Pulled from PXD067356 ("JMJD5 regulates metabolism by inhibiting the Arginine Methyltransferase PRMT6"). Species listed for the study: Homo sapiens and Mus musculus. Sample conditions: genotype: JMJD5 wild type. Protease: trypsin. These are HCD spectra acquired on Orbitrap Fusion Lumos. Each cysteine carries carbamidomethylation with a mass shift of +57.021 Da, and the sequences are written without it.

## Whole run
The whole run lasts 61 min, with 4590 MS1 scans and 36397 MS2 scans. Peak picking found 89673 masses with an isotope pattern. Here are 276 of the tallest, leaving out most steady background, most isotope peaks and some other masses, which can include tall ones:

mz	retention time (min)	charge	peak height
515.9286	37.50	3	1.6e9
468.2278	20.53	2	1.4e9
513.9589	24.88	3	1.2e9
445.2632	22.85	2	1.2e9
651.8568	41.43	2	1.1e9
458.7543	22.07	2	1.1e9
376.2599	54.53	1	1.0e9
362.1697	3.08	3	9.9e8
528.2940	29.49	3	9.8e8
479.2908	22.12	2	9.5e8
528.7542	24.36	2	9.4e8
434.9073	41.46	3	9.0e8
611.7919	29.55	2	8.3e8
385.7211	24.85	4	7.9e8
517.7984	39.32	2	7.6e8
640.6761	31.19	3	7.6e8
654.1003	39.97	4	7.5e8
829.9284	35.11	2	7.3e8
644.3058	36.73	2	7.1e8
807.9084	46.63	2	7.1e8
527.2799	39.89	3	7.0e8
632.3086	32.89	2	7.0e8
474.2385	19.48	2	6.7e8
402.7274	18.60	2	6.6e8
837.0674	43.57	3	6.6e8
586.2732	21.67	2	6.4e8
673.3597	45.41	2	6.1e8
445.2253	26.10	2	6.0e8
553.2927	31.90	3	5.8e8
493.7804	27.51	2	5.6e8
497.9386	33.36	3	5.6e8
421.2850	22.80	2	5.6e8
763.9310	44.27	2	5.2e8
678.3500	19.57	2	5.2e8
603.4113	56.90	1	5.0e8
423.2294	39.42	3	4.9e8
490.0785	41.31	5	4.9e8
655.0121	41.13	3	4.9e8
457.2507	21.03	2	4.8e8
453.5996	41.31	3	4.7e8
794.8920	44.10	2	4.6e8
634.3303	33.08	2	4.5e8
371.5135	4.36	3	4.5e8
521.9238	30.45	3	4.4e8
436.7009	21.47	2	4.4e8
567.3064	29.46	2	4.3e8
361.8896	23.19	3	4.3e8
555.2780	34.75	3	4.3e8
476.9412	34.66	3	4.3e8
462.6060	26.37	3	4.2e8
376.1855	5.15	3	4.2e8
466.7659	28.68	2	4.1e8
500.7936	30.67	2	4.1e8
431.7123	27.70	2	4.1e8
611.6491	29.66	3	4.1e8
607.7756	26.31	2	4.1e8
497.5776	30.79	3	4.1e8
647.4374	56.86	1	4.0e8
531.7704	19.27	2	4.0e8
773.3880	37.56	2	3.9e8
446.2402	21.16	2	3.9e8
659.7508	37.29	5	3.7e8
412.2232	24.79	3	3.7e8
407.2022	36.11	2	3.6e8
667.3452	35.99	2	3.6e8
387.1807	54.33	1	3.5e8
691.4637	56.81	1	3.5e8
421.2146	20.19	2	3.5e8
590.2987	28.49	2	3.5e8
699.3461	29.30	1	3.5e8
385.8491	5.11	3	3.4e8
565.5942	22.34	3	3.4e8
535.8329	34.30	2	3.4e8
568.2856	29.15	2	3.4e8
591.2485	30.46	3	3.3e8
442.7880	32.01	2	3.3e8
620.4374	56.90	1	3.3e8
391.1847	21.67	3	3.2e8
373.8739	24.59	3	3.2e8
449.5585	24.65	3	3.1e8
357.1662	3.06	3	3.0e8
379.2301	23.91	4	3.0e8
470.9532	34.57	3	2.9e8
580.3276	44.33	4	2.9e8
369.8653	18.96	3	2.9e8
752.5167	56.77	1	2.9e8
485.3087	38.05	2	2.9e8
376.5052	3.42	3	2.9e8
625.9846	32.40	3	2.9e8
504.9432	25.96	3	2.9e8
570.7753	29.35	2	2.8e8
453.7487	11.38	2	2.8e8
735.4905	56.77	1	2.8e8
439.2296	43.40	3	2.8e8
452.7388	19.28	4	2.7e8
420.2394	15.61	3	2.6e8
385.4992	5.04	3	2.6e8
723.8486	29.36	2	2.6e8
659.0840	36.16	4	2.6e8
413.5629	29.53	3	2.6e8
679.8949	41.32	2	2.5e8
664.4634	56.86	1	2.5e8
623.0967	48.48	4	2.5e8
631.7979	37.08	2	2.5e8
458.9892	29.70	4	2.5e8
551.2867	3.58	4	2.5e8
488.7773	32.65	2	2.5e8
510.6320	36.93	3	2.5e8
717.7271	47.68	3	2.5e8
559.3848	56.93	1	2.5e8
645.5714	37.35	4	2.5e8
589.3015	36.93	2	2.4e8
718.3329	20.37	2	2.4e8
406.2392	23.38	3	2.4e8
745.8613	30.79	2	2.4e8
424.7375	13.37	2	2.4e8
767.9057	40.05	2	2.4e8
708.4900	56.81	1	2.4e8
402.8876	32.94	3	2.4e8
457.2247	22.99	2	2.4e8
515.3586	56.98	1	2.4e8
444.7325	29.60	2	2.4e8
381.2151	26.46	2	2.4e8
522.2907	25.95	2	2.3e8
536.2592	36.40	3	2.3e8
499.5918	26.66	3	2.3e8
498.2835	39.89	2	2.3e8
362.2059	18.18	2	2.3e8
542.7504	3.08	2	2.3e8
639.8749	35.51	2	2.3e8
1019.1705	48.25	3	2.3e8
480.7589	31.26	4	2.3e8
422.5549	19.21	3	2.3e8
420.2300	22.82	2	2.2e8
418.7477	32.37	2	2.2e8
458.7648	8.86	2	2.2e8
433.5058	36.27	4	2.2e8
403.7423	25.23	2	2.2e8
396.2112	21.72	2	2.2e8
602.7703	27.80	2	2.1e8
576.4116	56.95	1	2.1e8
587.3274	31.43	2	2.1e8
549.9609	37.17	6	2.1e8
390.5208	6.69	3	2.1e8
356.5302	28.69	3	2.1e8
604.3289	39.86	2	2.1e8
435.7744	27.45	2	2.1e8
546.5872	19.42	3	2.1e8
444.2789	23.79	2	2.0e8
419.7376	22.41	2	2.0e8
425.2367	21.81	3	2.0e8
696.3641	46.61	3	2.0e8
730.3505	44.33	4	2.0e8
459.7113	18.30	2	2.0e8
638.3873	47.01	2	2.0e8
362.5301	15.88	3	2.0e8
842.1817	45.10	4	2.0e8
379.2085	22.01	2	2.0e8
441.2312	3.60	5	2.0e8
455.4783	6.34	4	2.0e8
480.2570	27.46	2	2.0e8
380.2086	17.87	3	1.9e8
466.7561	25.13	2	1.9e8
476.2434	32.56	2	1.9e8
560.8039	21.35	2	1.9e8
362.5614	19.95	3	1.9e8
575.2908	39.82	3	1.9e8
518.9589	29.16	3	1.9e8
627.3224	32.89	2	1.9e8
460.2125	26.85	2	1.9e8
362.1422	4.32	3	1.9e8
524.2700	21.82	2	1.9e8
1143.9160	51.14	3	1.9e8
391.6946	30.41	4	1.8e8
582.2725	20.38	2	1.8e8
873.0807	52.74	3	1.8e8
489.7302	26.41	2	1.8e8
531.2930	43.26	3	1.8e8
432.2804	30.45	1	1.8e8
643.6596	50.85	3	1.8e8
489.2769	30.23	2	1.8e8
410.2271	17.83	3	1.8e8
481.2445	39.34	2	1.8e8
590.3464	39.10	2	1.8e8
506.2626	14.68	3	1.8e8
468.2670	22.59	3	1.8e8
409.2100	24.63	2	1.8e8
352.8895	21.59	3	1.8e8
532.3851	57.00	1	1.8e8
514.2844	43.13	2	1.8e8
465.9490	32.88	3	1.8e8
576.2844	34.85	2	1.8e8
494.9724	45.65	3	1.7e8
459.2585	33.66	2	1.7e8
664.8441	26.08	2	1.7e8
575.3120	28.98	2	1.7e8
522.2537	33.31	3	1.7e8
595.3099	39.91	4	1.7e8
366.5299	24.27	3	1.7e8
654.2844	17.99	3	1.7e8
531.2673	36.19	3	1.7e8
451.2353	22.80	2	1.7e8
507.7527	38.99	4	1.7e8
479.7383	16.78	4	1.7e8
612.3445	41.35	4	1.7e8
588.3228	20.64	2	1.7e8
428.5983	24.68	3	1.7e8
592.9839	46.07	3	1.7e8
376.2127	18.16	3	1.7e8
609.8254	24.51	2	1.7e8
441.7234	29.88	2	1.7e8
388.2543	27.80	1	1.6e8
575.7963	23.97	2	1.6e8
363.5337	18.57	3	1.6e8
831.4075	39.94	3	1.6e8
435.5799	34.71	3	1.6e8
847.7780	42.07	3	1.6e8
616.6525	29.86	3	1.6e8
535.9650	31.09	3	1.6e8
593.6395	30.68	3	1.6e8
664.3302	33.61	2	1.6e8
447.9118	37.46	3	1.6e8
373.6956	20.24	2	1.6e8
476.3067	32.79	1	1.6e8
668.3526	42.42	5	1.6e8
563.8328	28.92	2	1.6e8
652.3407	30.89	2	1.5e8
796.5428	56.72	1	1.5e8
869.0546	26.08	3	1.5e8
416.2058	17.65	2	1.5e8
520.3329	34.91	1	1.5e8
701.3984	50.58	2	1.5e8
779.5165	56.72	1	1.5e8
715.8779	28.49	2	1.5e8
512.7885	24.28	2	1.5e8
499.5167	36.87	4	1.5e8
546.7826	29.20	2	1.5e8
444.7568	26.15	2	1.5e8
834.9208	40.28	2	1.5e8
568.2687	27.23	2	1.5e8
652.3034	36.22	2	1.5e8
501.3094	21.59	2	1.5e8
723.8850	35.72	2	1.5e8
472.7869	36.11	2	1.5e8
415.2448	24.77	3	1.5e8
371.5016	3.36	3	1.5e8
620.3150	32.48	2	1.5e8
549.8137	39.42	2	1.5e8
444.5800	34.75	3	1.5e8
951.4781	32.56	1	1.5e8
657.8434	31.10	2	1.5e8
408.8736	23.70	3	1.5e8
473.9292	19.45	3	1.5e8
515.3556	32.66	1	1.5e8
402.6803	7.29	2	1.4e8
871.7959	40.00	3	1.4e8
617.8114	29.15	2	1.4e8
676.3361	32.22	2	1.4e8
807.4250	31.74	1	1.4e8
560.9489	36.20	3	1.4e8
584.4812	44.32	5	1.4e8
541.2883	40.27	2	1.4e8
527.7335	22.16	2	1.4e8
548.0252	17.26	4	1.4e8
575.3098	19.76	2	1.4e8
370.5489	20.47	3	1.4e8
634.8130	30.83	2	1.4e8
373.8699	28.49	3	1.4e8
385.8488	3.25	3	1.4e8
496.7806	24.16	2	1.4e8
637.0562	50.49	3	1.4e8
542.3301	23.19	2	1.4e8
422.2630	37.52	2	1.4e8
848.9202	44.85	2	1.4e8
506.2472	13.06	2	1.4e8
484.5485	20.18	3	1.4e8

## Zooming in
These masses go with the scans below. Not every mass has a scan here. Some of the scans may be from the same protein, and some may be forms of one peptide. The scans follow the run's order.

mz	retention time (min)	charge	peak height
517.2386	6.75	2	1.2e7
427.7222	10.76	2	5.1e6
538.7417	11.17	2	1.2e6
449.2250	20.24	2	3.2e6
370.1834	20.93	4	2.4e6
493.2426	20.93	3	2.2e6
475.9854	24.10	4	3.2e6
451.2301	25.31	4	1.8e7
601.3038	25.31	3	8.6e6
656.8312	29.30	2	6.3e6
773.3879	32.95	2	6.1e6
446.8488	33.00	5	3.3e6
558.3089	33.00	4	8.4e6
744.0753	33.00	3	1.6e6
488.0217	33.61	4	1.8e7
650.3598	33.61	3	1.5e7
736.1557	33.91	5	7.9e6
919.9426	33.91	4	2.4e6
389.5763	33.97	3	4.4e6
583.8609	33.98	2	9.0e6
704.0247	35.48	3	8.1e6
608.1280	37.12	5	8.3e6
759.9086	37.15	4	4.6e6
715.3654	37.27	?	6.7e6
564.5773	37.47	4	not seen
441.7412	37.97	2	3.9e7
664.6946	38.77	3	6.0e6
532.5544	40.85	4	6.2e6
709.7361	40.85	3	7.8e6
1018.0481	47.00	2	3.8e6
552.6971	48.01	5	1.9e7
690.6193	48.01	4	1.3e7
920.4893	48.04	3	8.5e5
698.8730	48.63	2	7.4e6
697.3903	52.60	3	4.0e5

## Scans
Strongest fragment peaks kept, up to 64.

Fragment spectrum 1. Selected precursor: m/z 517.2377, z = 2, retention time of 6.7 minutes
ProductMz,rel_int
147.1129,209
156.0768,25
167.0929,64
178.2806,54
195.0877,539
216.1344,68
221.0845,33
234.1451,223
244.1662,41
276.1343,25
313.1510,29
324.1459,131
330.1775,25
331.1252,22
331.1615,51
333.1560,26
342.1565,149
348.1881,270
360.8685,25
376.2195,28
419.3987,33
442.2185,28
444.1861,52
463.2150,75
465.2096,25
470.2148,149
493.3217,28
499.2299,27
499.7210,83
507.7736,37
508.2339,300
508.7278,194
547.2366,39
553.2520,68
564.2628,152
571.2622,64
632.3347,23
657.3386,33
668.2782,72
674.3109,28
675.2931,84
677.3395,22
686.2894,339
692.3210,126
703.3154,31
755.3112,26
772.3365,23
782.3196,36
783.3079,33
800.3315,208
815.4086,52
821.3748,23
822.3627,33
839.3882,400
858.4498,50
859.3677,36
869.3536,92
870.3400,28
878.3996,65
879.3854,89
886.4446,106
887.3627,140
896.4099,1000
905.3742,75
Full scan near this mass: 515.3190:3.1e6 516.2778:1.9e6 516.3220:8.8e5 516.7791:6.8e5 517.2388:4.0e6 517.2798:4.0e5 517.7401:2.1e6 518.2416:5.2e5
Labelled peaks:
y1: 147.1129
a2: 167.0929
b2: 195.0877
y2-18: 216.1344
y2: 234.1451
int FQ: 276.1343
b3-18: 324.1459
y3-18: 330.1775
int TDN: 331.1252
y3-17: 331.1615
int GFQ: 333.1560
b3: 342.1565
y3: 348.1881
a4: 442.2185
b8^2: 444.1861
y4: 463.2150
b4: 470.2148
prec-18^2: 508.2339
prec-17^2: 508.7278
y5-17: 547.2366
b5-18: 553.2520
y5: 564.2628
b5: 571.2622
b6-18: 668.2782
y6-18: 674.3109
y6-17: 675.2931
b6: 686.2894
y6: 692.3210
a7: 772.3365
b7-18: 782.3196
b7-17: 783.3079
b7: 800.3315
y7-18: 821.3748
y7-17: 822.3627
y7: 839.3882
a8: 859.3677
b8-18: 869.3536
b8-17: 870.3400
y8-18: 878.3996
y8-17: 879.3854
b8: 887.3627
y8: 896.4099
Peptide call: HGFQTDNSK
Probability: 99%

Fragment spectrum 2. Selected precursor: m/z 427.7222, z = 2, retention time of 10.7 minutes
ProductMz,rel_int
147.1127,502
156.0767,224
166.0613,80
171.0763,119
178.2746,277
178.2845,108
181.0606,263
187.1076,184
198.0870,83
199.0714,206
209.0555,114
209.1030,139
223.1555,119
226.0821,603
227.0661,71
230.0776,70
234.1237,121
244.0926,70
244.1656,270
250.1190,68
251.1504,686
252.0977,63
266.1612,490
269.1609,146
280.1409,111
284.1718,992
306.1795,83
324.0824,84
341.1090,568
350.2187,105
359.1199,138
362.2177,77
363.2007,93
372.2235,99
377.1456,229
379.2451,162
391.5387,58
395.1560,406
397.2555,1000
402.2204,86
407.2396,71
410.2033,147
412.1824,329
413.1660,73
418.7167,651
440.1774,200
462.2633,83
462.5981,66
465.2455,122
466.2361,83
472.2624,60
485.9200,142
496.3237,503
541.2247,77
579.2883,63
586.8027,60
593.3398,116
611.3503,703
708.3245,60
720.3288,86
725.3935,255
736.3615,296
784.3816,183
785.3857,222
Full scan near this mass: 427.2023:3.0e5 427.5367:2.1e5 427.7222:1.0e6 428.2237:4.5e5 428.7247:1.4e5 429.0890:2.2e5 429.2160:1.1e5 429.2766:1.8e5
Labelled peaks:
y1: 147.1127
int LH-28: 223.1555
b2-18: 226.0821
b2-17: 227.0661
int ND: 230.0776
b2: 244.0926
int LH: 251.1504
y2-18: 266.1612
y2: 284.1718
y5^2: 306.1795
b3-18: 341.1090
int VLH: 350.2187
b3: 359.1199
y6^2: 363.2007
y3-18: 379.2451
y3: 397.2555
prec-18^2: 418.7167
b4-18: 440.1774
int DVLH: 465.2455
y4: 496.3237
y5-18: 593.3398
y5: 611.3503
b6: 708.3245
y6: 725.3935
Peptide call: ENDVLHK
Probability: 99%

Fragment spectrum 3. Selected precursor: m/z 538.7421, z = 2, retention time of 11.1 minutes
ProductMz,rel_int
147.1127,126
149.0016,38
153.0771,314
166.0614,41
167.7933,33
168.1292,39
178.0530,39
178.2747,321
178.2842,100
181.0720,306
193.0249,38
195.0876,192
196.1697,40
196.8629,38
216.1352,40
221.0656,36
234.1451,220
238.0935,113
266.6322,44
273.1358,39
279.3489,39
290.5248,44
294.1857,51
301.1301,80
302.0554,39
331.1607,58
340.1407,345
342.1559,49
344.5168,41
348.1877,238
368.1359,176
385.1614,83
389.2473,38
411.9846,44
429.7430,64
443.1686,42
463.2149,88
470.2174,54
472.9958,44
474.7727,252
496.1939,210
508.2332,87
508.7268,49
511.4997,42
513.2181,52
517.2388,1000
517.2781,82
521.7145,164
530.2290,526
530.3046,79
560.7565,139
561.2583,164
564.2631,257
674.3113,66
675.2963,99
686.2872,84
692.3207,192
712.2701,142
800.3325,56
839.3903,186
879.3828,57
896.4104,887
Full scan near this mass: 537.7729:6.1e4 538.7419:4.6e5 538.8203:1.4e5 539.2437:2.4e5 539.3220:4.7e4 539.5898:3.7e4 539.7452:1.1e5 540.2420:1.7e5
Against scan 1, this peptide measures about 43.01 Da heavier. The peaks in common include scan 1's y1, y2, y3, y4, y5, y6, y7 and y8. Shifted by that mass: scan 1's b2 to 238.0935, b3 to 385.1614, b4 to 513.2181.
Labelled peaks:
y1: 147.1127
a1: 153.0771
b1: 181.0720
y2-18: 216.1352
y2: 234.1451
b2: 238.0935
y3-17: 331.1607
y3: 348.1877
b3: 385.1614
y4: 463.2149
b4-17: 496.1939
b4: 513.2181
prec-17^2: 530.2290
y5: 564.2631
y6-18: 674.3113
y6-17: 675.2963
y6: 692.3207
b6-17: 712.2701
y7: 839.3903
y8-17: 879.3828
y8: 896.4104
Peptide call: [Carbamyl]-HGFQTDNSK
Probability: 90%

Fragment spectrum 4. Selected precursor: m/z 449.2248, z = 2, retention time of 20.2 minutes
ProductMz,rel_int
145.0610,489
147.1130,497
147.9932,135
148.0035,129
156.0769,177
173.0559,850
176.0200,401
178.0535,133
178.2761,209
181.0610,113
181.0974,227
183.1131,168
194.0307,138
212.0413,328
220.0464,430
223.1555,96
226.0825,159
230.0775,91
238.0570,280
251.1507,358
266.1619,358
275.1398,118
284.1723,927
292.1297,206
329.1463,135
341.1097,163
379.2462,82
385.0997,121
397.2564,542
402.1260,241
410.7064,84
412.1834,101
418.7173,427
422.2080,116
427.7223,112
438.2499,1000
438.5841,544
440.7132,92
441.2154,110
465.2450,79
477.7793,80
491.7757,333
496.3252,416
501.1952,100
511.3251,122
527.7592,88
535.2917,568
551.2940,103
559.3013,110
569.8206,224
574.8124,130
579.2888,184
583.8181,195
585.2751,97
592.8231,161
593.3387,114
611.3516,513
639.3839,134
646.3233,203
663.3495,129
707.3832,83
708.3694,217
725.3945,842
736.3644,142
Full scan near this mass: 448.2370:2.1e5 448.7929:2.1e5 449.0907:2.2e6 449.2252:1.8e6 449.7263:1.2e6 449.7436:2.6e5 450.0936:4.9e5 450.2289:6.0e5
Compared with scan 2, this peptide measures about 43.01 Da heavier. Recurring here: scan 2's y1, y2, y3, y4, y5 and y6. Shifted by that mass: scan 2's b3 to 402.1260.
Labelled peaks:
a1: 145.0610
y1: 147.1130
b1: 173.0559
y2-18: 266.1619
y2: 284.1723
int NDV: 329.1463
y3-18: 379.2462
b3-17: 385.0997
y3: 397.2564
b3: 402.1260
prec-17^2: 440.7132
int DVLH: 465.2450
y4: 496.3252
b4: 501.1952
y5-18: 593.3387
y5: 611.3516
y6-18: 707.3832
y6-17: 708.3694
y6: 725.3945
Peptide call: [Carbamyl]-ENDVLHK
Probability: 90%

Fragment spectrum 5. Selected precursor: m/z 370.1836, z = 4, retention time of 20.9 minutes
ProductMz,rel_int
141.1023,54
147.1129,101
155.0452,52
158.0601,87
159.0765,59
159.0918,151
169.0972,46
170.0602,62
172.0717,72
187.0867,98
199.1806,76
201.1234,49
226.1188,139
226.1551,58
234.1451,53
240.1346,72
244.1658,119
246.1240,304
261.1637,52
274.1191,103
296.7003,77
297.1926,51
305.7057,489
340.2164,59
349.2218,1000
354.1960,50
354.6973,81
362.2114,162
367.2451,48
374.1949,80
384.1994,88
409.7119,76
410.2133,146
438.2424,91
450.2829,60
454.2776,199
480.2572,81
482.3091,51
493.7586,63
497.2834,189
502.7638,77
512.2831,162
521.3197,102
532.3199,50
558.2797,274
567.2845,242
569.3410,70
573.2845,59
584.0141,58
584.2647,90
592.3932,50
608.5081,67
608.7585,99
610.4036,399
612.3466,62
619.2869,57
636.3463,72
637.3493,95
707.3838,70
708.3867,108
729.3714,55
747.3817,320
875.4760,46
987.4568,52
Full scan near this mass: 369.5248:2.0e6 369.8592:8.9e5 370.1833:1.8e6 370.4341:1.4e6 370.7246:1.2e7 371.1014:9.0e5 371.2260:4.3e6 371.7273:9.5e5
Labelled peaks:
y1: 147.1129
b2: 159.0765
immonium W: 159.0918
y2: 234.1451
y6^2: 374.1949
y7^2: 438.2424
y8-18^2: 493.7586
y8^2: 502.7638
y9-18^2: 558.2797
y9^2: 567.2845
y6-18: 729.3714
y6: 747.3817
y7: 875.4760
Peptide call: ASWEEKPREMSK
Probability: 99%
Apparently also in the isolation window: GNVEADAFRK/3 at m/z 369.52, with b2 172.0717, y3 450.2829, y4 521.3197, y5 636.3463, y6 707.3838

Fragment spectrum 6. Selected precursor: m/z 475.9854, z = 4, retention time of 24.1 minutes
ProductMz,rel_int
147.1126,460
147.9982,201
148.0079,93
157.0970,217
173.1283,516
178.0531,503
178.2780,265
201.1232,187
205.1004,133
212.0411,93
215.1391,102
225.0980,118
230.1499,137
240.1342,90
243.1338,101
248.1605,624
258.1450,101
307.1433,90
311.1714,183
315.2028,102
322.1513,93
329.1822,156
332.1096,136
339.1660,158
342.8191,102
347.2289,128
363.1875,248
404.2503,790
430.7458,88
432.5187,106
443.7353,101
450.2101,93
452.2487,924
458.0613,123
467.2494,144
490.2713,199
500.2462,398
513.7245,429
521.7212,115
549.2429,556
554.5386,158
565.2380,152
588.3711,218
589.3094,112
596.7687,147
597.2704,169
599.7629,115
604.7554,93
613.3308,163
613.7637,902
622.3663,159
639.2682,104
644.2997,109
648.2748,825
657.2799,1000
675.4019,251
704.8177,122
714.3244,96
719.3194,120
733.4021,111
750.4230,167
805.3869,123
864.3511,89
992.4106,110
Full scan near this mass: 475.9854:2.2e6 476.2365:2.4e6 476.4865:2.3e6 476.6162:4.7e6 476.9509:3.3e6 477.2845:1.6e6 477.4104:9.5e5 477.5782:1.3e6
Labelled peaks:
y1: 147.1126
a2: 157.0970
int SL-28: 173.1283
int SL: 201.1232
int SH: 225.0980
y2-18: 230.1499
int GVT-18: 240.1342
y2: 248.1605
int GVT: 258.1450
b3: 322.1513
int SLAG: 329.1822
b9^3: 342.8191
y3: 347.2289
y4: 404.2503
b4: 450.2101
b9^2: 513.7245
b10^2: 549.2429
y6: 588.3711
b11-18^2: 604.7554
b11^2: 613.7637
b12-18^2: 648.2748
b12^2: 657.2799
y7: 675.4019
b13-18^2: 704.8177
Peptide call: PSHQMSRSDAESLAGVTK
Probability: 99%

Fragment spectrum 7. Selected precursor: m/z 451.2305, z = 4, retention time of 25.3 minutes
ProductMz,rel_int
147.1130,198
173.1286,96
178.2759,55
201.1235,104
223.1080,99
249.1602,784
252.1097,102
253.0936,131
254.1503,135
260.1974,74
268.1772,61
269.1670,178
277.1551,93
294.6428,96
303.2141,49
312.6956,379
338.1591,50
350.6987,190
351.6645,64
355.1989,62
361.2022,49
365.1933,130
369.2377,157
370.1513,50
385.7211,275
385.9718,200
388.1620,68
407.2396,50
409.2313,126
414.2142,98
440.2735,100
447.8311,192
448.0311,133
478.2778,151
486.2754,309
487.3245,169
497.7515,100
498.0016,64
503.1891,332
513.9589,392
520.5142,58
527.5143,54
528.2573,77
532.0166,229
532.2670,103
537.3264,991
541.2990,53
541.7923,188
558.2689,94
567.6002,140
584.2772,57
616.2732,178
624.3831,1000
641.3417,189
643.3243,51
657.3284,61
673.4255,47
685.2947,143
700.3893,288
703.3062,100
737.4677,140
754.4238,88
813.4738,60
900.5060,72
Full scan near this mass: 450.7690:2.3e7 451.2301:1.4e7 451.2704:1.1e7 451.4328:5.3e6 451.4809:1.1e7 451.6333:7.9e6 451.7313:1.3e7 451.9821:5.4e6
Labelled peaks:
y1: 147.1130
a2: 223.1080
y4^2: 269.1670
y2: 303.2141
y5^2: 350.6987
b3-18: 370.1513
b3: 388.1620
y6^2: 407.2396
y3: 440.2735
y8^2: 486.2754
b4: 503.1891
y4: 537.3264
y9-18^2: 541.2990
y9-17^2: 541.7923
b5: 616.2732
b6-18: 685.2947
y5: 700.3893
b6: 703.3062
y6: 813.4738
y7: 900.5060
Peptide call: SYHDLSQASLYPHRK
Probability: 99%
Apparently also in the isolation window: YIHNLLK/2 at m/z 450.77, with y2 260.1974, b2 277.1551, b3 414.2142, y4 487.3245, b4 528.2573, y5 624.3831, b5 641.3417, y6 737.4677, b6 754.4238

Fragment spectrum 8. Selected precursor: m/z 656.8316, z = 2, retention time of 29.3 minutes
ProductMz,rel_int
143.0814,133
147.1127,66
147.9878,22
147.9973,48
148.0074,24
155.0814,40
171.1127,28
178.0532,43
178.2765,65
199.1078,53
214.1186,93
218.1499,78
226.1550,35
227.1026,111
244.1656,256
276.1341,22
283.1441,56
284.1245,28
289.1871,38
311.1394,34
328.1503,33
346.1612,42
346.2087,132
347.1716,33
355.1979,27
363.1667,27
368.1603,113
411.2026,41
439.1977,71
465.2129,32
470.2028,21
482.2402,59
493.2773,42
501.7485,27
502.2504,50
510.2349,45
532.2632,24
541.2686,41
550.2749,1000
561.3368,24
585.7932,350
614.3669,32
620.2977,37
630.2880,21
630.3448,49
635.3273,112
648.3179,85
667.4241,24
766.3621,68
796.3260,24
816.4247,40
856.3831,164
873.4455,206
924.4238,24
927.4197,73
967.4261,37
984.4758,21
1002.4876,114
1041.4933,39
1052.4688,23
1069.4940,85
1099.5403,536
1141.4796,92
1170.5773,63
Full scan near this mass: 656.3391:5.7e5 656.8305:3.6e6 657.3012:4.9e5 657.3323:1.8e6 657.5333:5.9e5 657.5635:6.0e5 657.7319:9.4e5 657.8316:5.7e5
Labelled peaks:
b1: 143.0814
y1: 147.1127
int PE-28: 199.1078
b2: 214.1186
y2-18: 226.1550
int PE: 227.1026
y2: 244.1656
int PEG: 284.1245
y3-18: 355.1979
int PEGW: 470.2028
y8^2: 501.7485
y4: 502.2504
y9-18^2: 541.2686
y9^2: 550.2749
y10^2: 585.7932
y5: 630.3448
prec-17^2: 648.3179
y6: 816.4247
y7: 873.4455
y8-18: 984.4758
y8: 1002.4876
a9: 1041.4933
b9-17: 1052.4688
b9: 1069.4940
y9: 1099.5403
y10: 1170.5773
Peptide call: [Carbamyl]-VAPEGWKEEPK
Probability: 85%

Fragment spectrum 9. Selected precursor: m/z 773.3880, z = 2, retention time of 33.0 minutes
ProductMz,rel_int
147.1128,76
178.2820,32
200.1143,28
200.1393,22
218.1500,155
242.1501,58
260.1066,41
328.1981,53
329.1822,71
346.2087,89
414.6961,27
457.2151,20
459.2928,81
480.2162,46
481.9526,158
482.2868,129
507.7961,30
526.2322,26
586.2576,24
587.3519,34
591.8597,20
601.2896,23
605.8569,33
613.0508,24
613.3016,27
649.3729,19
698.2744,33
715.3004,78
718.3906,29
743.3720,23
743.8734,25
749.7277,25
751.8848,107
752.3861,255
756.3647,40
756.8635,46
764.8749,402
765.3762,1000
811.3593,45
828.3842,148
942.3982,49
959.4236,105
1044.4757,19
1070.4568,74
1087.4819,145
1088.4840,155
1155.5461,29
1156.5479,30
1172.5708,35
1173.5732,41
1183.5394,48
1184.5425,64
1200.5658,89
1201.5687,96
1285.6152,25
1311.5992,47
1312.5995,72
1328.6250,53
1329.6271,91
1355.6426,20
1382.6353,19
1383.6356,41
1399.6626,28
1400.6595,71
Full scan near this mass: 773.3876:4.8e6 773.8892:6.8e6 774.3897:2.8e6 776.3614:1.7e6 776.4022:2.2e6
Labelled peaks:
y1: 147.1128
b1: 200.1143
y2-18: 200.1393
y2: 218.1500
int QL: 242.1501
int MQ: 260.1066
y3-18: 328.1981
y3-17: 329.1822
y3: 346.2087
b6^2: 414.6961
b3: 457.2151
y4: 459.2928
b7^2: 480.2162
b4: 586.2576
y5: 587.3519
y10-17^2: 601.2896
b5-17: 698.2744
b5: 715.3004
y6: 718.3906
prec-17^2: 764.8749
b6-17: 811.3593
b6: 828.3842
b7-17: 942.3982
b7: 959.4236
b8-17: 1070.4568
b8: 1087.4819
b8 isotope: 1088.4840
a9: 1172.5708
a9 isotope: 1173.5732
b9-17: 1183.5394
b9-17 isotope: 1184.5425
b9: 1200.5658
y10-17: 1201.5687
b10-17: 1311.5992
b10-17 isotope: 1312.5995
b10: 1328.6250
y11-17: 1329.6271
b11-17: 1382.6353
b11: 1399.6626
Peptide call: [Carbamyl]-RQEEELMQLQAK
Probability: 80%

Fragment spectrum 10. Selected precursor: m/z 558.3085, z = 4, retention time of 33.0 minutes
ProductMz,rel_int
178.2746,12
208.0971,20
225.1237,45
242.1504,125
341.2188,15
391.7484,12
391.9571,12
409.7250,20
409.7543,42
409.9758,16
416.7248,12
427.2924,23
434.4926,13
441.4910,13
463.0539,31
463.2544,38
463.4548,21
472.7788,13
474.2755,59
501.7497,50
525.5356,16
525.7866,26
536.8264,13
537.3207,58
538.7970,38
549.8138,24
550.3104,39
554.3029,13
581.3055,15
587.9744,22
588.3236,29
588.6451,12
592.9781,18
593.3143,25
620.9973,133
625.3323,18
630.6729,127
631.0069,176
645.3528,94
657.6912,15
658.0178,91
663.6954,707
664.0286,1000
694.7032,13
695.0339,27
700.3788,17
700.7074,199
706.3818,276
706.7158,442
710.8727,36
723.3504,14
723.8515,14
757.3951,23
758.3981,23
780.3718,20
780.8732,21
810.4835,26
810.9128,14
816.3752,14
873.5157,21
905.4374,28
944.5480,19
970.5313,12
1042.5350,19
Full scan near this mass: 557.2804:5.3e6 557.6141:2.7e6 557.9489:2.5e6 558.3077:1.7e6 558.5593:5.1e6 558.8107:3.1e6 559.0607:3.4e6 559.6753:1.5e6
Labelled peaks:
b2-17: 225.1237
b2: 242.1504
b3: 341.2188
y6^2: 409.7543
y7^2: 474.2755
y8^2: 538.7970
y14^3: 592.9781
y14^3 isotope: 593.3143
y15^3: 630.6729
y15^3 isotope: 631.0069
y10^2: 645.3528
y16^3: 663.6954
y16^3 isotope: 664.0286
y17^3: 706.3818
y17^3 isotope: 706.7158
y11^2: 710.8727
b7: 810.4835
y13^2: 810.9128
Peptide call: LQVLREAMNVEEPVRRYK
Probability: 99%

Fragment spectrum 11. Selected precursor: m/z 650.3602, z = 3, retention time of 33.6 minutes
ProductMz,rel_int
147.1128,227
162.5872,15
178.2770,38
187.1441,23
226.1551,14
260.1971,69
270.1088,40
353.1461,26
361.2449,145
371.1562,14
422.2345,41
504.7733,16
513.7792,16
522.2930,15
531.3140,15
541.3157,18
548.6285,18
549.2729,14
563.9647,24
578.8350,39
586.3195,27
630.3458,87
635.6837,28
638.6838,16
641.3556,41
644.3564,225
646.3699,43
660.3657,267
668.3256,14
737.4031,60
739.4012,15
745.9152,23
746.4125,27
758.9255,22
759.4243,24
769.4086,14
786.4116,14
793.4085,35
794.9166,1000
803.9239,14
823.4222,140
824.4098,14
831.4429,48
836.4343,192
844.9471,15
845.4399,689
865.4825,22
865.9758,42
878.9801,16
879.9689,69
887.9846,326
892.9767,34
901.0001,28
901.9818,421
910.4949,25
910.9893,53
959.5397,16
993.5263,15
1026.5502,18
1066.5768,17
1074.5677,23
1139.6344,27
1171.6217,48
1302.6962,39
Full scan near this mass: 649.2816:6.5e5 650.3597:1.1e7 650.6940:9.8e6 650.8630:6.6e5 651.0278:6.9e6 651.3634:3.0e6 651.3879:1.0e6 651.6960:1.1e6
Labelled peaks:
y1: 147.1128
y2: 260.1971
int PGD: 270.1088
y3: 361.2449
int PGDT: 371.1562
b7^2: 422.2345
b9-17^2: 513.7792
b9^2: 522.2930
b10^2: 578.8350
y6: 630.3458
prec-18^3: 644.3564
b11^2: 660.3657
b13^2: 737.4031
y13^2: 739.4012
y7: 793.4085
b14^2: 794.9166
b15-18^2: 836.4343
b15^2: 845.4399
y15-17^2: 865.4825
b16-18^2: 892.9767
y16-17^2: 901.0001
b16^2: 901.9818
y9: 993.5263
b9-17: 1026.5502
b10-17: 1139.6344
b11-17: 1302.6962
Peptide call: MALRQSRLSLYPGDTIK
Probability: 99%

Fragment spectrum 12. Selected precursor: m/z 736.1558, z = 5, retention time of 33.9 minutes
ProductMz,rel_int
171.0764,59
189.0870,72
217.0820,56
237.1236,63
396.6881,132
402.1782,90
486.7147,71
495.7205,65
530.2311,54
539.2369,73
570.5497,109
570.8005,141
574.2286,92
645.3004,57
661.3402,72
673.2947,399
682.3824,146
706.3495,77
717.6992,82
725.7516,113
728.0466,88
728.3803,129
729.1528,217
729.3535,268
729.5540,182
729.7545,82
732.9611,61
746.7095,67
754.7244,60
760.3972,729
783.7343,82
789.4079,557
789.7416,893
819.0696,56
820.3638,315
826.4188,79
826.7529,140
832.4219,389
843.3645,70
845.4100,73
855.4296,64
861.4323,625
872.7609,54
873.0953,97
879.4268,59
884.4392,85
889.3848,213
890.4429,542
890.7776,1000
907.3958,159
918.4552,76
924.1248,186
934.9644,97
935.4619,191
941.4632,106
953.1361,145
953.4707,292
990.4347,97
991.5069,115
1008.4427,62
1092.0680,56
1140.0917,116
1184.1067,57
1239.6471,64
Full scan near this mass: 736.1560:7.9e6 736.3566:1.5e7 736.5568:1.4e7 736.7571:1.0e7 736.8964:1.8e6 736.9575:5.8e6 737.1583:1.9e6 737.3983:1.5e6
Labelled peaks:
int ST-18: 171.0764
int ST: 189.0870
int SE: 217.0820
a2: 237.1236
b3: 402.1782
b9-18^2: 495.7205
b10-18^2: 539.2369
b5: 574.2286
a6: 645.3004
y17^3: 661.3402
b6: 673.2947
y11^2: 682.3824
y19^3: 728.0466
y19^3 isotope: 728.3803
y20^3: 760.3972
y21^3: 789.4079
y21^3 isotope: 789.7416
b7: 820.3638
y22^3: 832.4219
y23^3: 861.4323
b8-18: 889.3848
y24^3: 890.4429
y24^3 isotope: 890.7776
b8: 907.3958
y25^3: 924.1248
y16^2: 934.9644
y16^2 isotope: 935.4619
y26^3: 953.1361
y26^3 isotope: 953.4707
b9-18: 990.4347
y17^2: 991.5069
b9: 1008.4427
y20^2: 1140.0917
Peptide call: TYHGDVFSTSSESPSIISSESDFRQVRRSEASK
Probability: 90%

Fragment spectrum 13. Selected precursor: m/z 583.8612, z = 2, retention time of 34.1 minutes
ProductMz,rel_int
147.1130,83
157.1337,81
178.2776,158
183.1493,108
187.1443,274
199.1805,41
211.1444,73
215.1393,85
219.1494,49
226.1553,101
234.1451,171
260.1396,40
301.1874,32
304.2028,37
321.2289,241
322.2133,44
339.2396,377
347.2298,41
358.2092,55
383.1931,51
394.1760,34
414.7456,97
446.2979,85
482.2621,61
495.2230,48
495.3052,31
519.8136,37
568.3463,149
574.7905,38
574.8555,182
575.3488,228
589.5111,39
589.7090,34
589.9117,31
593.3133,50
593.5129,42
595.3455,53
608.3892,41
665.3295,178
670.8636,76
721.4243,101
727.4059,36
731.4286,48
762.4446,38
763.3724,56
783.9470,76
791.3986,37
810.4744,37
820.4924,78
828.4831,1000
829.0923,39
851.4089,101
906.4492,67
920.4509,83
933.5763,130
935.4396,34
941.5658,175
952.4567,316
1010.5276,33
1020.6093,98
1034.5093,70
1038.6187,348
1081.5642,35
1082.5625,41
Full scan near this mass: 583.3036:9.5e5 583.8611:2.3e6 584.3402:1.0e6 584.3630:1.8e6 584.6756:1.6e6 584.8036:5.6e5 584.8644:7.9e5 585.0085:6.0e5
Labelled peaks:
y1: 147.1130
int PI-28: 183.1493
int PI: 211.1444
b2: 226.1553
y2: 234.1451
b3-18: 321.2289
b3-17: 322.2133
b3: 339.2396
y3: 347.2298
int PGID: 383.1931
y8^2: 414.7456
y4: 446.2979
int PGIDV: 482.2621
y10^2: 519.8136
prec-18^2: 574.8555
prec-17^2: 575.3488
int PGIDVL: 595.3455
b7: 721.4243
y7: 731.4286
y8-18: 810.4744
b8: 820.4924
y8: 828.4831
b9: 933.5763
y9: 941.5658
b10: 1020.6093
y10: 1038.6187
Peptide call: KPIPGIDVLSK
Probability: 99%

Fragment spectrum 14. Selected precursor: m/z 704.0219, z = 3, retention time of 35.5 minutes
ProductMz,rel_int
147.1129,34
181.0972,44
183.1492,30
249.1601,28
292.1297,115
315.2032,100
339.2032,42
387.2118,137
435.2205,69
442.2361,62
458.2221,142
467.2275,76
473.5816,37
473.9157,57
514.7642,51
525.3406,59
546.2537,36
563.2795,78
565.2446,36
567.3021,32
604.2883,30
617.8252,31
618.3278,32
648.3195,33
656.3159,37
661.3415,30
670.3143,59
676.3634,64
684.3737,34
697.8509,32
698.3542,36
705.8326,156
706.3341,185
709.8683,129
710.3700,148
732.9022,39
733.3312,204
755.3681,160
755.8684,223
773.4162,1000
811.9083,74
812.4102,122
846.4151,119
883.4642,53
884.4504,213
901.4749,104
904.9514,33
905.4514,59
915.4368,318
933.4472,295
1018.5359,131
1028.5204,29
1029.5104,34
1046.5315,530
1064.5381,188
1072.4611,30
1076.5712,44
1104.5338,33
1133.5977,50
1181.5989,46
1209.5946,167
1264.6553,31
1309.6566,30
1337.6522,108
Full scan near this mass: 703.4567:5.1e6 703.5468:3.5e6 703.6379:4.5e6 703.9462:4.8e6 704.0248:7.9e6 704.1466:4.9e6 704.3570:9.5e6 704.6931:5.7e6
Labelled peaks:
y1: 147.1129
int YQ: 292.1297
int QPL: 339.2032
y7^2: 387.2118
y4: 435.2205
y8-18^2: 442.2361
b8-18^2: 458.2221
b8^2: 467.2275
b9-18^2: 514.7642
y5-17: 546.2537
y5: 563.2795
b5: 604.2883
y6: 676.3634
prec-17^3: 698.3542
b6: 733.3312
y7: 773.4162
b7: 846.4151
y8-18: 883.4642
y8-17: 884.4504
y8: 901.4749
a8: 905.4514
b8-18: 915.4368
b8: 933.4472
a9: 1018.5359
b9-18: 1028.5204
b9-17: 1029.5104
b9: 1046.5315
y9: 1064.5381
a10: 1181.5989
b10: 1209.5946
y11: 1264.6553
a11: 1309.6566
b11: 1337.6522
Peptide call: RLSCSELSLYQPLQNSSK
Probability: 99%
Apparently also in the isolation window: DHRFEYSHGPIAVLANSSDPSTGPESTHPLPAK/5 at m/z 703.75, with y3 315.2032, y5 525.3406, b8 1072.4611, y10 1076.5712, y11 1133.5977

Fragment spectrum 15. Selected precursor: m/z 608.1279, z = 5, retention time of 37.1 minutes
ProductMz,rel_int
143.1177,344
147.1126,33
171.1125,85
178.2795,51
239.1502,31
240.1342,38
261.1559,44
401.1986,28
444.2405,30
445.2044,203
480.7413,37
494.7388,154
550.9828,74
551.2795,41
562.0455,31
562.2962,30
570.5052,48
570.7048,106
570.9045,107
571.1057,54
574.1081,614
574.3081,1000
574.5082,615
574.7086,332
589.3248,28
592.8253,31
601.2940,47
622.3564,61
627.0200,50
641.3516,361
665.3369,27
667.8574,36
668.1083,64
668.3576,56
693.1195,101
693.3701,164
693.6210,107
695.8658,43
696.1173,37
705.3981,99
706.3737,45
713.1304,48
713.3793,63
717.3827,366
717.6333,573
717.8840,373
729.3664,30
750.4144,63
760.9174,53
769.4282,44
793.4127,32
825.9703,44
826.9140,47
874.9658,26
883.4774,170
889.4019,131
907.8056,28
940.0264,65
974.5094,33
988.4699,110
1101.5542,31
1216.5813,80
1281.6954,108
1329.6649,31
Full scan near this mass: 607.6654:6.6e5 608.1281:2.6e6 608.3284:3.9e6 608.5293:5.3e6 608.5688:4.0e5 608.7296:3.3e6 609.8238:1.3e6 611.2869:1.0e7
Labelled peaks:
a2: 143.1177
y1: 147.1126
b2: 171.1125
y2: 261.1559
y7^2: 444.2405
y14^3: 550.9828
y26^5: 574.1081
y26^5 isotope: 574.3081
y26^5 2nd isotope: 574.5082
y26^5 3rd isotope: 574.7086
y15^3: 589.3248
y10^2: 592.8253
y5: 622.3564
y16^3: 627.0200
y11^2: 641.3516
y12^2: 705.3981
b21^3: 717.3827
y6: 750.4144
y13-17^2: 760.9174
y13^2: 769.4282
y14^2: 825.9703
y15-17^2: 874.9658
y15^2: 883.4774
y16^2: 940.0264
y8: 974.5094
y11: 1281.6954
Peptide call: GLPTGRSSTSDVLDIQKPPLSHQTFLNK
Probability: 99%

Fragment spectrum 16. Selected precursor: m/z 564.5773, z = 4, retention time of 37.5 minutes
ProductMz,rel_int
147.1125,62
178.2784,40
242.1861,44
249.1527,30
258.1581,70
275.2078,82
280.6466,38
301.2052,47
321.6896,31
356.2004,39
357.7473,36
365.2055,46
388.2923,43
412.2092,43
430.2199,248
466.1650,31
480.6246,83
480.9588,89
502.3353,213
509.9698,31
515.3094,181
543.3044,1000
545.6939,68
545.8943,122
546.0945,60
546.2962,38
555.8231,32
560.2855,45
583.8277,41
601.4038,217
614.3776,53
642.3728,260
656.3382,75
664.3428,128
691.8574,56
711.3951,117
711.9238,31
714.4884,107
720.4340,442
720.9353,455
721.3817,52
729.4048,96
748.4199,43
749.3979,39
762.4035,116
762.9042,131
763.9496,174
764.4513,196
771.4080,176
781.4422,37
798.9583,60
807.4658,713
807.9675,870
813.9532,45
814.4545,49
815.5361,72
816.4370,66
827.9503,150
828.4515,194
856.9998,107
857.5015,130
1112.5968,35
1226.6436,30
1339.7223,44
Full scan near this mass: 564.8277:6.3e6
Labelled peaks:
y1: 147.1125
int LK: 242.1861
y2: 275.2078
y5^2: 301.2052
b5^2: 321.6896
b6-18^2: 356.2004
y6^2: 357.7473
b6^2: 365.2055
y3: 388.2923
b3-18: 412.2092
b3: 430.2199
y12^3: 480.6246
y12^3 isotope: 480.9588
y4: 502.3353
a4: 515.3094
b4: 543.3044
y5: 601.4038
a5: 614.3776
b5: 642.3728
b11^2: 664.3428
b6-18: 711.3951
y12-17^2: 711.9238
y6: 714.4884
y12^2: 720.4340
y12^2 isotope: 720.9353
b6: 729.4048
b13-18^2: 762.4035
b13-18^2 isotope: 762.9042
y13^2: 763.9496
y13^2 isotope: 764.4513
b13^2: 771.4080
y14-17^2: 798.9583
y14^2: 807.4658
y14^2 isotope: 807.9675
y7: 815.5361
b7: 816.4370
b14^2: 827.9503
b14^2 isotope: 828.4515
y15^2: 856.9998
y15^2 isotope: 857.5015
Peptide call: RWSIVSSPEREITLVNLKK
Probability: 99%

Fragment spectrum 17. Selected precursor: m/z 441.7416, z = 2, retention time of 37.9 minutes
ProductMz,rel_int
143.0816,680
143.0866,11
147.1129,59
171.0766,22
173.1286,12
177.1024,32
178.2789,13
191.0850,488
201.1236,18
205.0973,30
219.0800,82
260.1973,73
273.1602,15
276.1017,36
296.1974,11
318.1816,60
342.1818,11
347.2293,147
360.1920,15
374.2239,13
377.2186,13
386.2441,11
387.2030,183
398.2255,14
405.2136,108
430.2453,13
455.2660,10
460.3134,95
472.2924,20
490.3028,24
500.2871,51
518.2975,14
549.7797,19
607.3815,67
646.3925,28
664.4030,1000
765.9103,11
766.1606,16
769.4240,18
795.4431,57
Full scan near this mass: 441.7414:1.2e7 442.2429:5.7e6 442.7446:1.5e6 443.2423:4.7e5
Labelled peaks:
y1: 147.1129
int LS-28: 173.1286
int GF-28: 177.1024
a2: 191.0850
int LS: 201.1236
int GF: 205.0973
b2: 219.0800
y2: 260.1973
b3: 276.1017
int GFL: 318.1816
y3: 347.2293
y7^2: 398.2255
int GFLS: 405.2136
y4: 460.3134
y5: 607.3815
y6-18: 646.3925
y6: 664.4030
y7: 795.4431
Peptide call: SMGFLSIK
Probability: 99%

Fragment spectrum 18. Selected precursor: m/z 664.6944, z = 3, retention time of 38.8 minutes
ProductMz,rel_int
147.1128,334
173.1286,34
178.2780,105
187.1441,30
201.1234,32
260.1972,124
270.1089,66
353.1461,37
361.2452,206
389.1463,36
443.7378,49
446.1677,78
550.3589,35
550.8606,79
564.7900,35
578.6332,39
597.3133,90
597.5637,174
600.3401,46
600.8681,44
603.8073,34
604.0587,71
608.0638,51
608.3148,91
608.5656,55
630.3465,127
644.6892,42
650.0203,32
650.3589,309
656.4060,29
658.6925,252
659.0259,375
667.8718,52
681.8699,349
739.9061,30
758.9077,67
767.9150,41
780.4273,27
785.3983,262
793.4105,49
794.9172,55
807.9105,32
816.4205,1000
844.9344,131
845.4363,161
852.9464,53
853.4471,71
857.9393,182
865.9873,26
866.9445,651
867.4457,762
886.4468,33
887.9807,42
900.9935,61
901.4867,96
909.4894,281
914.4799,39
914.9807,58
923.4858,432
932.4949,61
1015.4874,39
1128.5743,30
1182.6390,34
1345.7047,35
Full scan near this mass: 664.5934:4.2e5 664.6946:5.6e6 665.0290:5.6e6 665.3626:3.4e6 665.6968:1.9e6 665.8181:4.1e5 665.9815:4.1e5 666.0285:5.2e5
Labelled peaks: none made
Peptide call: no peptide assigned

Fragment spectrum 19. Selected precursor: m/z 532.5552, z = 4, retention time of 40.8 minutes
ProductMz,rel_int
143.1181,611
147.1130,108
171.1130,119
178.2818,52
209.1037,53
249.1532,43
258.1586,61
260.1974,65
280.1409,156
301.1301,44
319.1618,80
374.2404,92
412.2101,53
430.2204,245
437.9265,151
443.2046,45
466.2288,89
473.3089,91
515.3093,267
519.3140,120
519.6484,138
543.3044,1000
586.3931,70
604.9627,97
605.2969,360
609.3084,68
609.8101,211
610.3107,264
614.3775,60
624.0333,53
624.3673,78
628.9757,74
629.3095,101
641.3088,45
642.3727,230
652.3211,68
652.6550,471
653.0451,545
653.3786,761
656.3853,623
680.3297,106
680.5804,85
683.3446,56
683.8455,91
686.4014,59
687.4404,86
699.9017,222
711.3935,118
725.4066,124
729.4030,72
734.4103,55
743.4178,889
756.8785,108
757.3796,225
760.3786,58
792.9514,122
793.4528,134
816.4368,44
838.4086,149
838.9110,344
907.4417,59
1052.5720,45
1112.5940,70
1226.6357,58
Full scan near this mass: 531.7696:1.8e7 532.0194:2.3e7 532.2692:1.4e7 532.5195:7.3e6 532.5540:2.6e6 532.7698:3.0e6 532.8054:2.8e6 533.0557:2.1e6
Against scan 16, the neutral mass is about 128.09 Da lighter. The peaks in common include scan 16's b3, b4, b5, b6, b7 and y1. Shifted by that mass: that scan's y3 to 260.1974 (y2 here), y4 to 374.2404 (y3 here), y5 to 473.3089 (y4 here), y6 to 586.3931 (y5 here), y7 to 687.4404 (y6 here).
Labelled peaks:
y1: 147.1130
y2: 260.1974
y3: 374.2404
b3-18: 412.2101
b3: 430.2204
y11^3: 437.9265
y4: 473.3089
a4: 515.3093
b4: 543.3044
y5: 586.3931
a5: 614.3775
b5-18: 624.3673
b5: 642.3727
y11^2: 656.3853
y6: 687.4404
y12^2: 699.9017
b6-18: 711.3935
b6: 729.4030
y13-18^2: 734.4103
y13^2: 743.4178
y14^2: 792.9514
y14^2 isotope: 793.4528
b7: 816.4368
Peptide call: RWSIVSSPEREITLVNLK
Probability: 99%
Apparently also in the isolation window: GLAAHYFFPRQPCIFGDK/4 at m/z 531.77, with b2 171.1130, y3 319.1618, y4 466.2288, b7 760.3786, b8 907.4417

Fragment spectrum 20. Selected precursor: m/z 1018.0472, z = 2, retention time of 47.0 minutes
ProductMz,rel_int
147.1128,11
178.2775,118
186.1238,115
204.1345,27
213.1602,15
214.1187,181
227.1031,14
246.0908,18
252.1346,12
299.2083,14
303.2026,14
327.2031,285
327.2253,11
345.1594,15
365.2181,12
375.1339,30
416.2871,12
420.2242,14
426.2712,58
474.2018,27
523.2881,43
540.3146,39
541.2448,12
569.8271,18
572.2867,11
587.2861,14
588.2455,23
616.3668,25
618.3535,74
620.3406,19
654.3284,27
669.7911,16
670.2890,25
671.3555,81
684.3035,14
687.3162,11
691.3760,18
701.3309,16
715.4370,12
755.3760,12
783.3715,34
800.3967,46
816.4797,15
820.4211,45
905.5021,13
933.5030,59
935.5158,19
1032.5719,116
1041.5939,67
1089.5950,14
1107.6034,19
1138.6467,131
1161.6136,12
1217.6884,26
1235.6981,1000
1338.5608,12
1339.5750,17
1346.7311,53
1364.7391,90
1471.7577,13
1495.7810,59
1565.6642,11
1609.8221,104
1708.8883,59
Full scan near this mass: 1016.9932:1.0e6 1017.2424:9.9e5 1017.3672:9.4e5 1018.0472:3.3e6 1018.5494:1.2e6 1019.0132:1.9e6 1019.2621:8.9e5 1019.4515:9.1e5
Labelled peaks:
y1: 147.1128
a2: 186.1238
y2: 204.1345
int VI: 213.1602
b2: 214.1187
int EP: 227.1031
int NM: 246.0908
a3: 299.2083
y3: 303.2026
b3: 327.2031
int VNM: 345.1594
int NME: 375.1339
y4: 416.2871
int PPPQ: 420.2242
b4: 426.2712
int VNME: 474.2018
b5-17: 523.2881
b5: 540.3146
y11^2: 569.8271
y6: 616.3668
y12^2: 618.3535
int PPPQTV: 620.3406
b6-17: 654.3284
b6: 671.3555
y7: 715.4370
b7-17: 783.3715
b7: 800.3967
y8: 816.4797
y10: 1041.5939
y11: 1138.6467
y12-18: 1217.6884
y12: 1235.6981
y13-18: 1346.7311
y13: 1364.7391
y14: 1495.7810
y15: 1609.8221
y16: 1708.8883
Peptide call: NVIVNMEPPPQTVAELVGK
Probability: 99%

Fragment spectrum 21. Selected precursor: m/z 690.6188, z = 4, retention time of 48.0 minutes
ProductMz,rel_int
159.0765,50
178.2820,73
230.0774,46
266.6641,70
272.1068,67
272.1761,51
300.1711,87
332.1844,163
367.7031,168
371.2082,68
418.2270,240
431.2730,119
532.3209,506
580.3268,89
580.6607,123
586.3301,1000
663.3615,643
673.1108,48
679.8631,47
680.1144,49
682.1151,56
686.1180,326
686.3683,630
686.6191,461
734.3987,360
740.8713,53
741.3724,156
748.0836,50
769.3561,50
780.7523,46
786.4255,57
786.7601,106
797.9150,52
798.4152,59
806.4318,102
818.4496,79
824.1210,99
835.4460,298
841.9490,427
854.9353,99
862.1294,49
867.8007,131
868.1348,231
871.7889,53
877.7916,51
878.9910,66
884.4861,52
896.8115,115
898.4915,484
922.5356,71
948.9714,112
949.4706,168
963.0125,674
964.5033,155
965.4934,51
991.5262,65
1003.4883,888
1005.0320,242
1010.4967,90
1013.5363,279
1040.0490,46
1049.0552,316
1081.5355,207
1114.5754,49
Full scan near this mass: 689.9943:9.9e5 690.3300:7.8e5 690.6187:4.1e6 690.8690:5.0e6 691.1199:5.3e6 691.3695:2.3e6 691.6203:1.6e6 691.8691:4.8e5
Labelled peaks:
b2: 159.0765
y4^2: 266.6641
b3-18: 272.1068
y5^2: 332.1844
y6^2: 367.7031
y7^2: 418.2270
y3: 431.2730
y4: 532.3209
y15^3: 586.3301
y5: 663.3615
prec-18^4: 686.1180
prec-17^4: 686.3683
prec-17^4 isotope: 686.6191
y6: 734.3987
b13-17^2: 741.3724
y19^3: 748.0836
y20^3: 786.4255
y20^3 isotope: 786.7601
b14-17^2: 797.9150
b14-17^2 isotope: 798.4152
b14^2: 806.4318
y21^3: 824.1210
y7: 835.4460
b15^2: 841.9490
y22^3: 867.8007
y22^3 isotope: 868.1348
b23^3: 871.7889
y15^2: 878.9910
y23^3: 896.8115
b16^2: 898.4915
b17^2: 963.0125
b9: 1003.4883
b18-17^2: 1005.0320
b18^2: 1013.5363
b19-18^2: 1040.0490
b19^2: 1049.0552
b20^2: 1114.5754
Peptide call: ASMLDITRDPLREIALETAMTQRK
Probability: 99%

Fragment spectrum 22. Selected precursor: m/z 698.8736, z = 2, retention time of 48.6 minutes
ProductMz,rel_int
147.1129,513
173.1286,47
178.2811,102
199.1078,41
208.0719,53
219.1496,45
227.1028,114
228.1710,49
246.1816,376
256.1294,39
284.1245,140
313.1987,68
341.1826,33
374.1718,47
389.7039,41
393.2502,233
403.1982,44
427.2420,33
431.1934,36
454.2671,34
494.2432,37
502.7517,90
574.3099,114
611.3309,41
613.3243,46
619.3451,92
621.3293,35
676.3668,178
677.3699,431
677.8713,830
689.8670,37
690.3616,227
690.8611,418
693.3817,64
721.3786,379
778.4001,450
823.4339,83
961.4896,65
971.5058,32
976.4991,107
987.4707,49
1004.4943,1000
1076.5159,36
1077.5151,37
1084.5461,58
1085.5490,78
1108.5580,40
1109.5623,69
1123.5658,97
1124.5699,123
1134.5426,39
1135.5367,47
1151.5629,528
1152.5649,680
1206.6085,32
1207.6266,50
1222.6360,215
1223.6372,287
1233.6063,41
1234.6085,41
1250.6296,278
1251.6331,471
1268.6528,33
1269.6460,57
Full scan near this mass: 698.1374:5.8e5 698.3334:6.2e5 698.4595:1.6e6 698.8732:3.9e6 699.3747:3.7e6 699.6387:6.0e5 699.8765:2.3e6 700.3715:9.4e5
Labelled peaks:
y1: 147.1129
int PE-28: 199.1078
int PE: 227.1028
y2-18: 228.1710
y2: 246.1816
int GPE: 284.1245
b2: 313.1987
int PEF: 374.1718
b6^2: 389.7039
y3: 393.2502
b3: 427.2420
int FGPE: 431.1934
b8-17^2: 494.2432
b8^2: 502.7517
b4: 574.3099
y5: 619.3451
y6: 676.3668
prec-18^2: 689.8670
prec-17^2: 690.3616
a5: 693.3817
b5: 721.3786
b6: 778.4001
y7: 823.4339
a8: 976.4991
b8-17: 987.4707
b8: 1004.4943
y9: 1084.5461
y9 isotope: 1085.5490
a9: 1123.5658
a9 isotope: 1124.5699
b9-17: 1134.5426
b9-17 isotope: 1135.5367
b9: 1151.5629
b9 isotope: 1152.5649
y10-18: 1222.6360
y10-18 isotope: 1223.6372
b10-17: 1233.6063
b10-17 isotope: 1234.6085
b10: 1250.6296
Peptide call: [Carbamyl]-LRNFFGPEFVK
Probability: 65%

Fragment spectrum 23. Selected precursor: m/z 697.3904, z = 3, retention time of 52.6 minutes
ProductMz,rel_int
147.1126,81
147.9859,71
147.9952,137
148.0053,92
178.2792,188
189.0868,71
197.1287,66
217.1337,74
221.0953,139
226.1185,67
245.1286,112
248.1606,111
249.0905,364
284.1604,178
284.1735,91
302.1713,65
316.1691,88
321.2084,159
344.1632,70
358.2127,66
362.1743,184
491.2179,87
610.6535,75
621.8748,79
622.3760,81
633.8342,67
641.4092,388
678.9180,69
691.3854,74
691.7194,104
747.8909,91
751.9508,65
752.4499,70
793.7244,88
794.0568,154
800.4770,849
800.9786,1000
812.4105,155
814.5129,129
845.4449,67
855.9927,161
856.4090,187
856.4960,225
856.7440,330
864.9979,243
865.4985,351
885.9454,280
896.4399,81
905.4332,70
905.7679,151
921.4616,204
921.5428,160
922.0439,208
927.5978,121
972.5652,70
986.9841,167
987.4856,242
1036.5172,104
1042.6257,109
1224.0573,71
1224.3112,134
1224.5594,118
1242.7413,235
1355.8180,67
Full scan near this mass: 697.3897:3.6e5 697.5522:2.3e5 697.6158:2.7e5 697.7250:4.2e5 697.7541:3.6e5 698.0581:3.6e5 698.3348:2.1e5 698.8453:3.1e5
Labelled peaks:
y1: 147.1126
a2: 221.0953
y2: 248.1606
b2: 249.0905
b3-18: 344.1632
int PFI: 358.2127
b3: 362.1743
b4: 491.2179
y11^2: 621.8748
y11^2 isotope: 622.3760
prec-18^3: 691.3854
prec-17^3: 691.7194
y13^2: 751.9508
y13^2 isotope: 752.4499
y14^2: 800.4770
y14^2 isotope: 800.9786
y7: 814.5129
y15-18^2: 855.9927
y15-18^2 isotope: 856.4960
y15^2: 864.9979
y15^2 isotope: 865.4985
y16^2: 921.5428
y16^2 isotope: 922.0439
y8: 927.5978
y9: 1042.6257
y11: 1242.7413
y12: 1355.8180
Peptide call: M[Oxidation]TIEPFISLDLPRSILTK
Probability: 99%

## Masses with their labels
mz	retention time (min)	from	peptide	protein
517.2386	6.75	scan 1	HGFQTDNSK	PTPN13
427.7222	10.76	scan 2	ENDVLHK	PTPN13
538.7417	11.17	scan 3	[Carbamyl]-HGFQTDNSK	PTPN13
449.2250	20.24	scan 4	[Carbamyl]-ENDVLHK	PTPN13
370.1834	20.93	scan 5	ASWEEKPREMSK	PTPN13
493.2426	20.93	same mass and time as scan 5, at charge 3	ASWEEKPREMSK	PTPN13
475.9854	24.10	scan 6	PSHQMSRSDAESLAGVTK	PTPN13
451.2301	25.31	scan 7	SYHDLSQASLYPHRK	PTPN13
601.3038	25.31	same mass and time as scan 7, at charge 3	SYHDLSQASLYPHRK	PTPN13
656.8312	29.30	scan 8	[Carbamyl]-VAPEGWKEEPK	PTPN13
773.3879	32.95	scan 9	[Carbamyl]-RQEEELMQLQAK (uncertain)	PTPN13, if the peptide is right
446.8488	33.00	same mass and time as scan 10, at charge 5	LQVLREAMNVEEPVRRYK	PTPN13
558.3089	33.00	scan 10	LQVLREAMNVEEPVRRYK	PTPN13
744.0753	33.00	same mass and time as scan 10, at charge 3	LQVLREAMNVEEPVRRYK	PTPN13
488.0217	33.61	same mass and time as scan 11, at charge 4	MALRQSRLSLYPGDTIK	PTPN13
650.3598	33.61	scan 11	MALRQSRLSLYPGDTIK	PTPN13
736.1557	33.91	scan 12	TYHGDVFSTSSESPSIISSESDFRQVRRSEASK	PTPN13
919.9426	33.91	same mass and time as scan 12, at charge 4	TYHGDVFSTSSESPSIISSESDFRQVRRSEASK	PTPN13
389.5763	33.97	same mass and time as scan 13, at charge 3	KPIPGIDVLSK	PTPN13
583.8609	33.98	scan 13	KPIPGIDVLSK	PTPN13
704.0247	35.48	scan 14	RLSCSELSLYQPLQNSSK	PTPN13
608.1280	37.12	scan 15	GLPTGRSSTSDVLDIQKPPLSHQTFLNK	PTPN13
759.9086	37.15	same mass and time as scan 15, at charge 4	GLPTGRSSTSDVLDIQKPPLSHQTFLNK	PTPN13
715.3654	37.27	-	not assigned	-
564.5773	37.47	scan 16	RWSIVSSPEREITLVNLKK	PTPN13
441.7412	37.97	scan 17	SMGFLSIK	PTPN13
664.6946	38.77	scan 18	not assigned	-
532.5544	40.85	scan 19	RWSIVSSPEREITLVNLK	PTPN13
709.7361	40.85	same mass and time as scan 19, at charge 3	RWSIVSSPEREITLVNLK	PTPN13
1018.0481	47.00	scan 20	NVIVNMEPPPQTVAELVGK	PTPN13
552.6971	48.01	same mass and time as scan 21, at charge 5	ASMLDITRDPLREIALETAMTQRK	PTPN13
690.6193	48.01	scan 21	ASMLDITRDPLREIALETAMTQRK	PTPN13
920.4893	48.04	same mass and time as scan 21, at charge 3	ASMLDITRDPLREIALETAMTQRK	PTPN13
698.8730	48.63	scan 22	[Carbamyl]-LRNFFGPEFVK (uncertain)	PTPN13, if the peptide is right
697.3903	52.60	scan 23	M[Oxidation]TIEPFISLDLPRSILTK	PTPN13

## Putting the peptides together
- Scans 1, 2, 3, 4, 5, 6, 7, 8, 10, 11, 12, 13, 14, 15, 16, 17, 19, 20, 21 and 23: 18 peptides of Tyrosine-protein phosphatase non-receptor type 13 (PTPN13, Q12923). These scans cover residues 208-235, 240-247, 285-295, 388-438, 494-534, 546-563, 635-645, 844-852, 934-951, 957-1020 and 1073-1098 of its 2485 residues. Scans 9 and 22 may belong here too.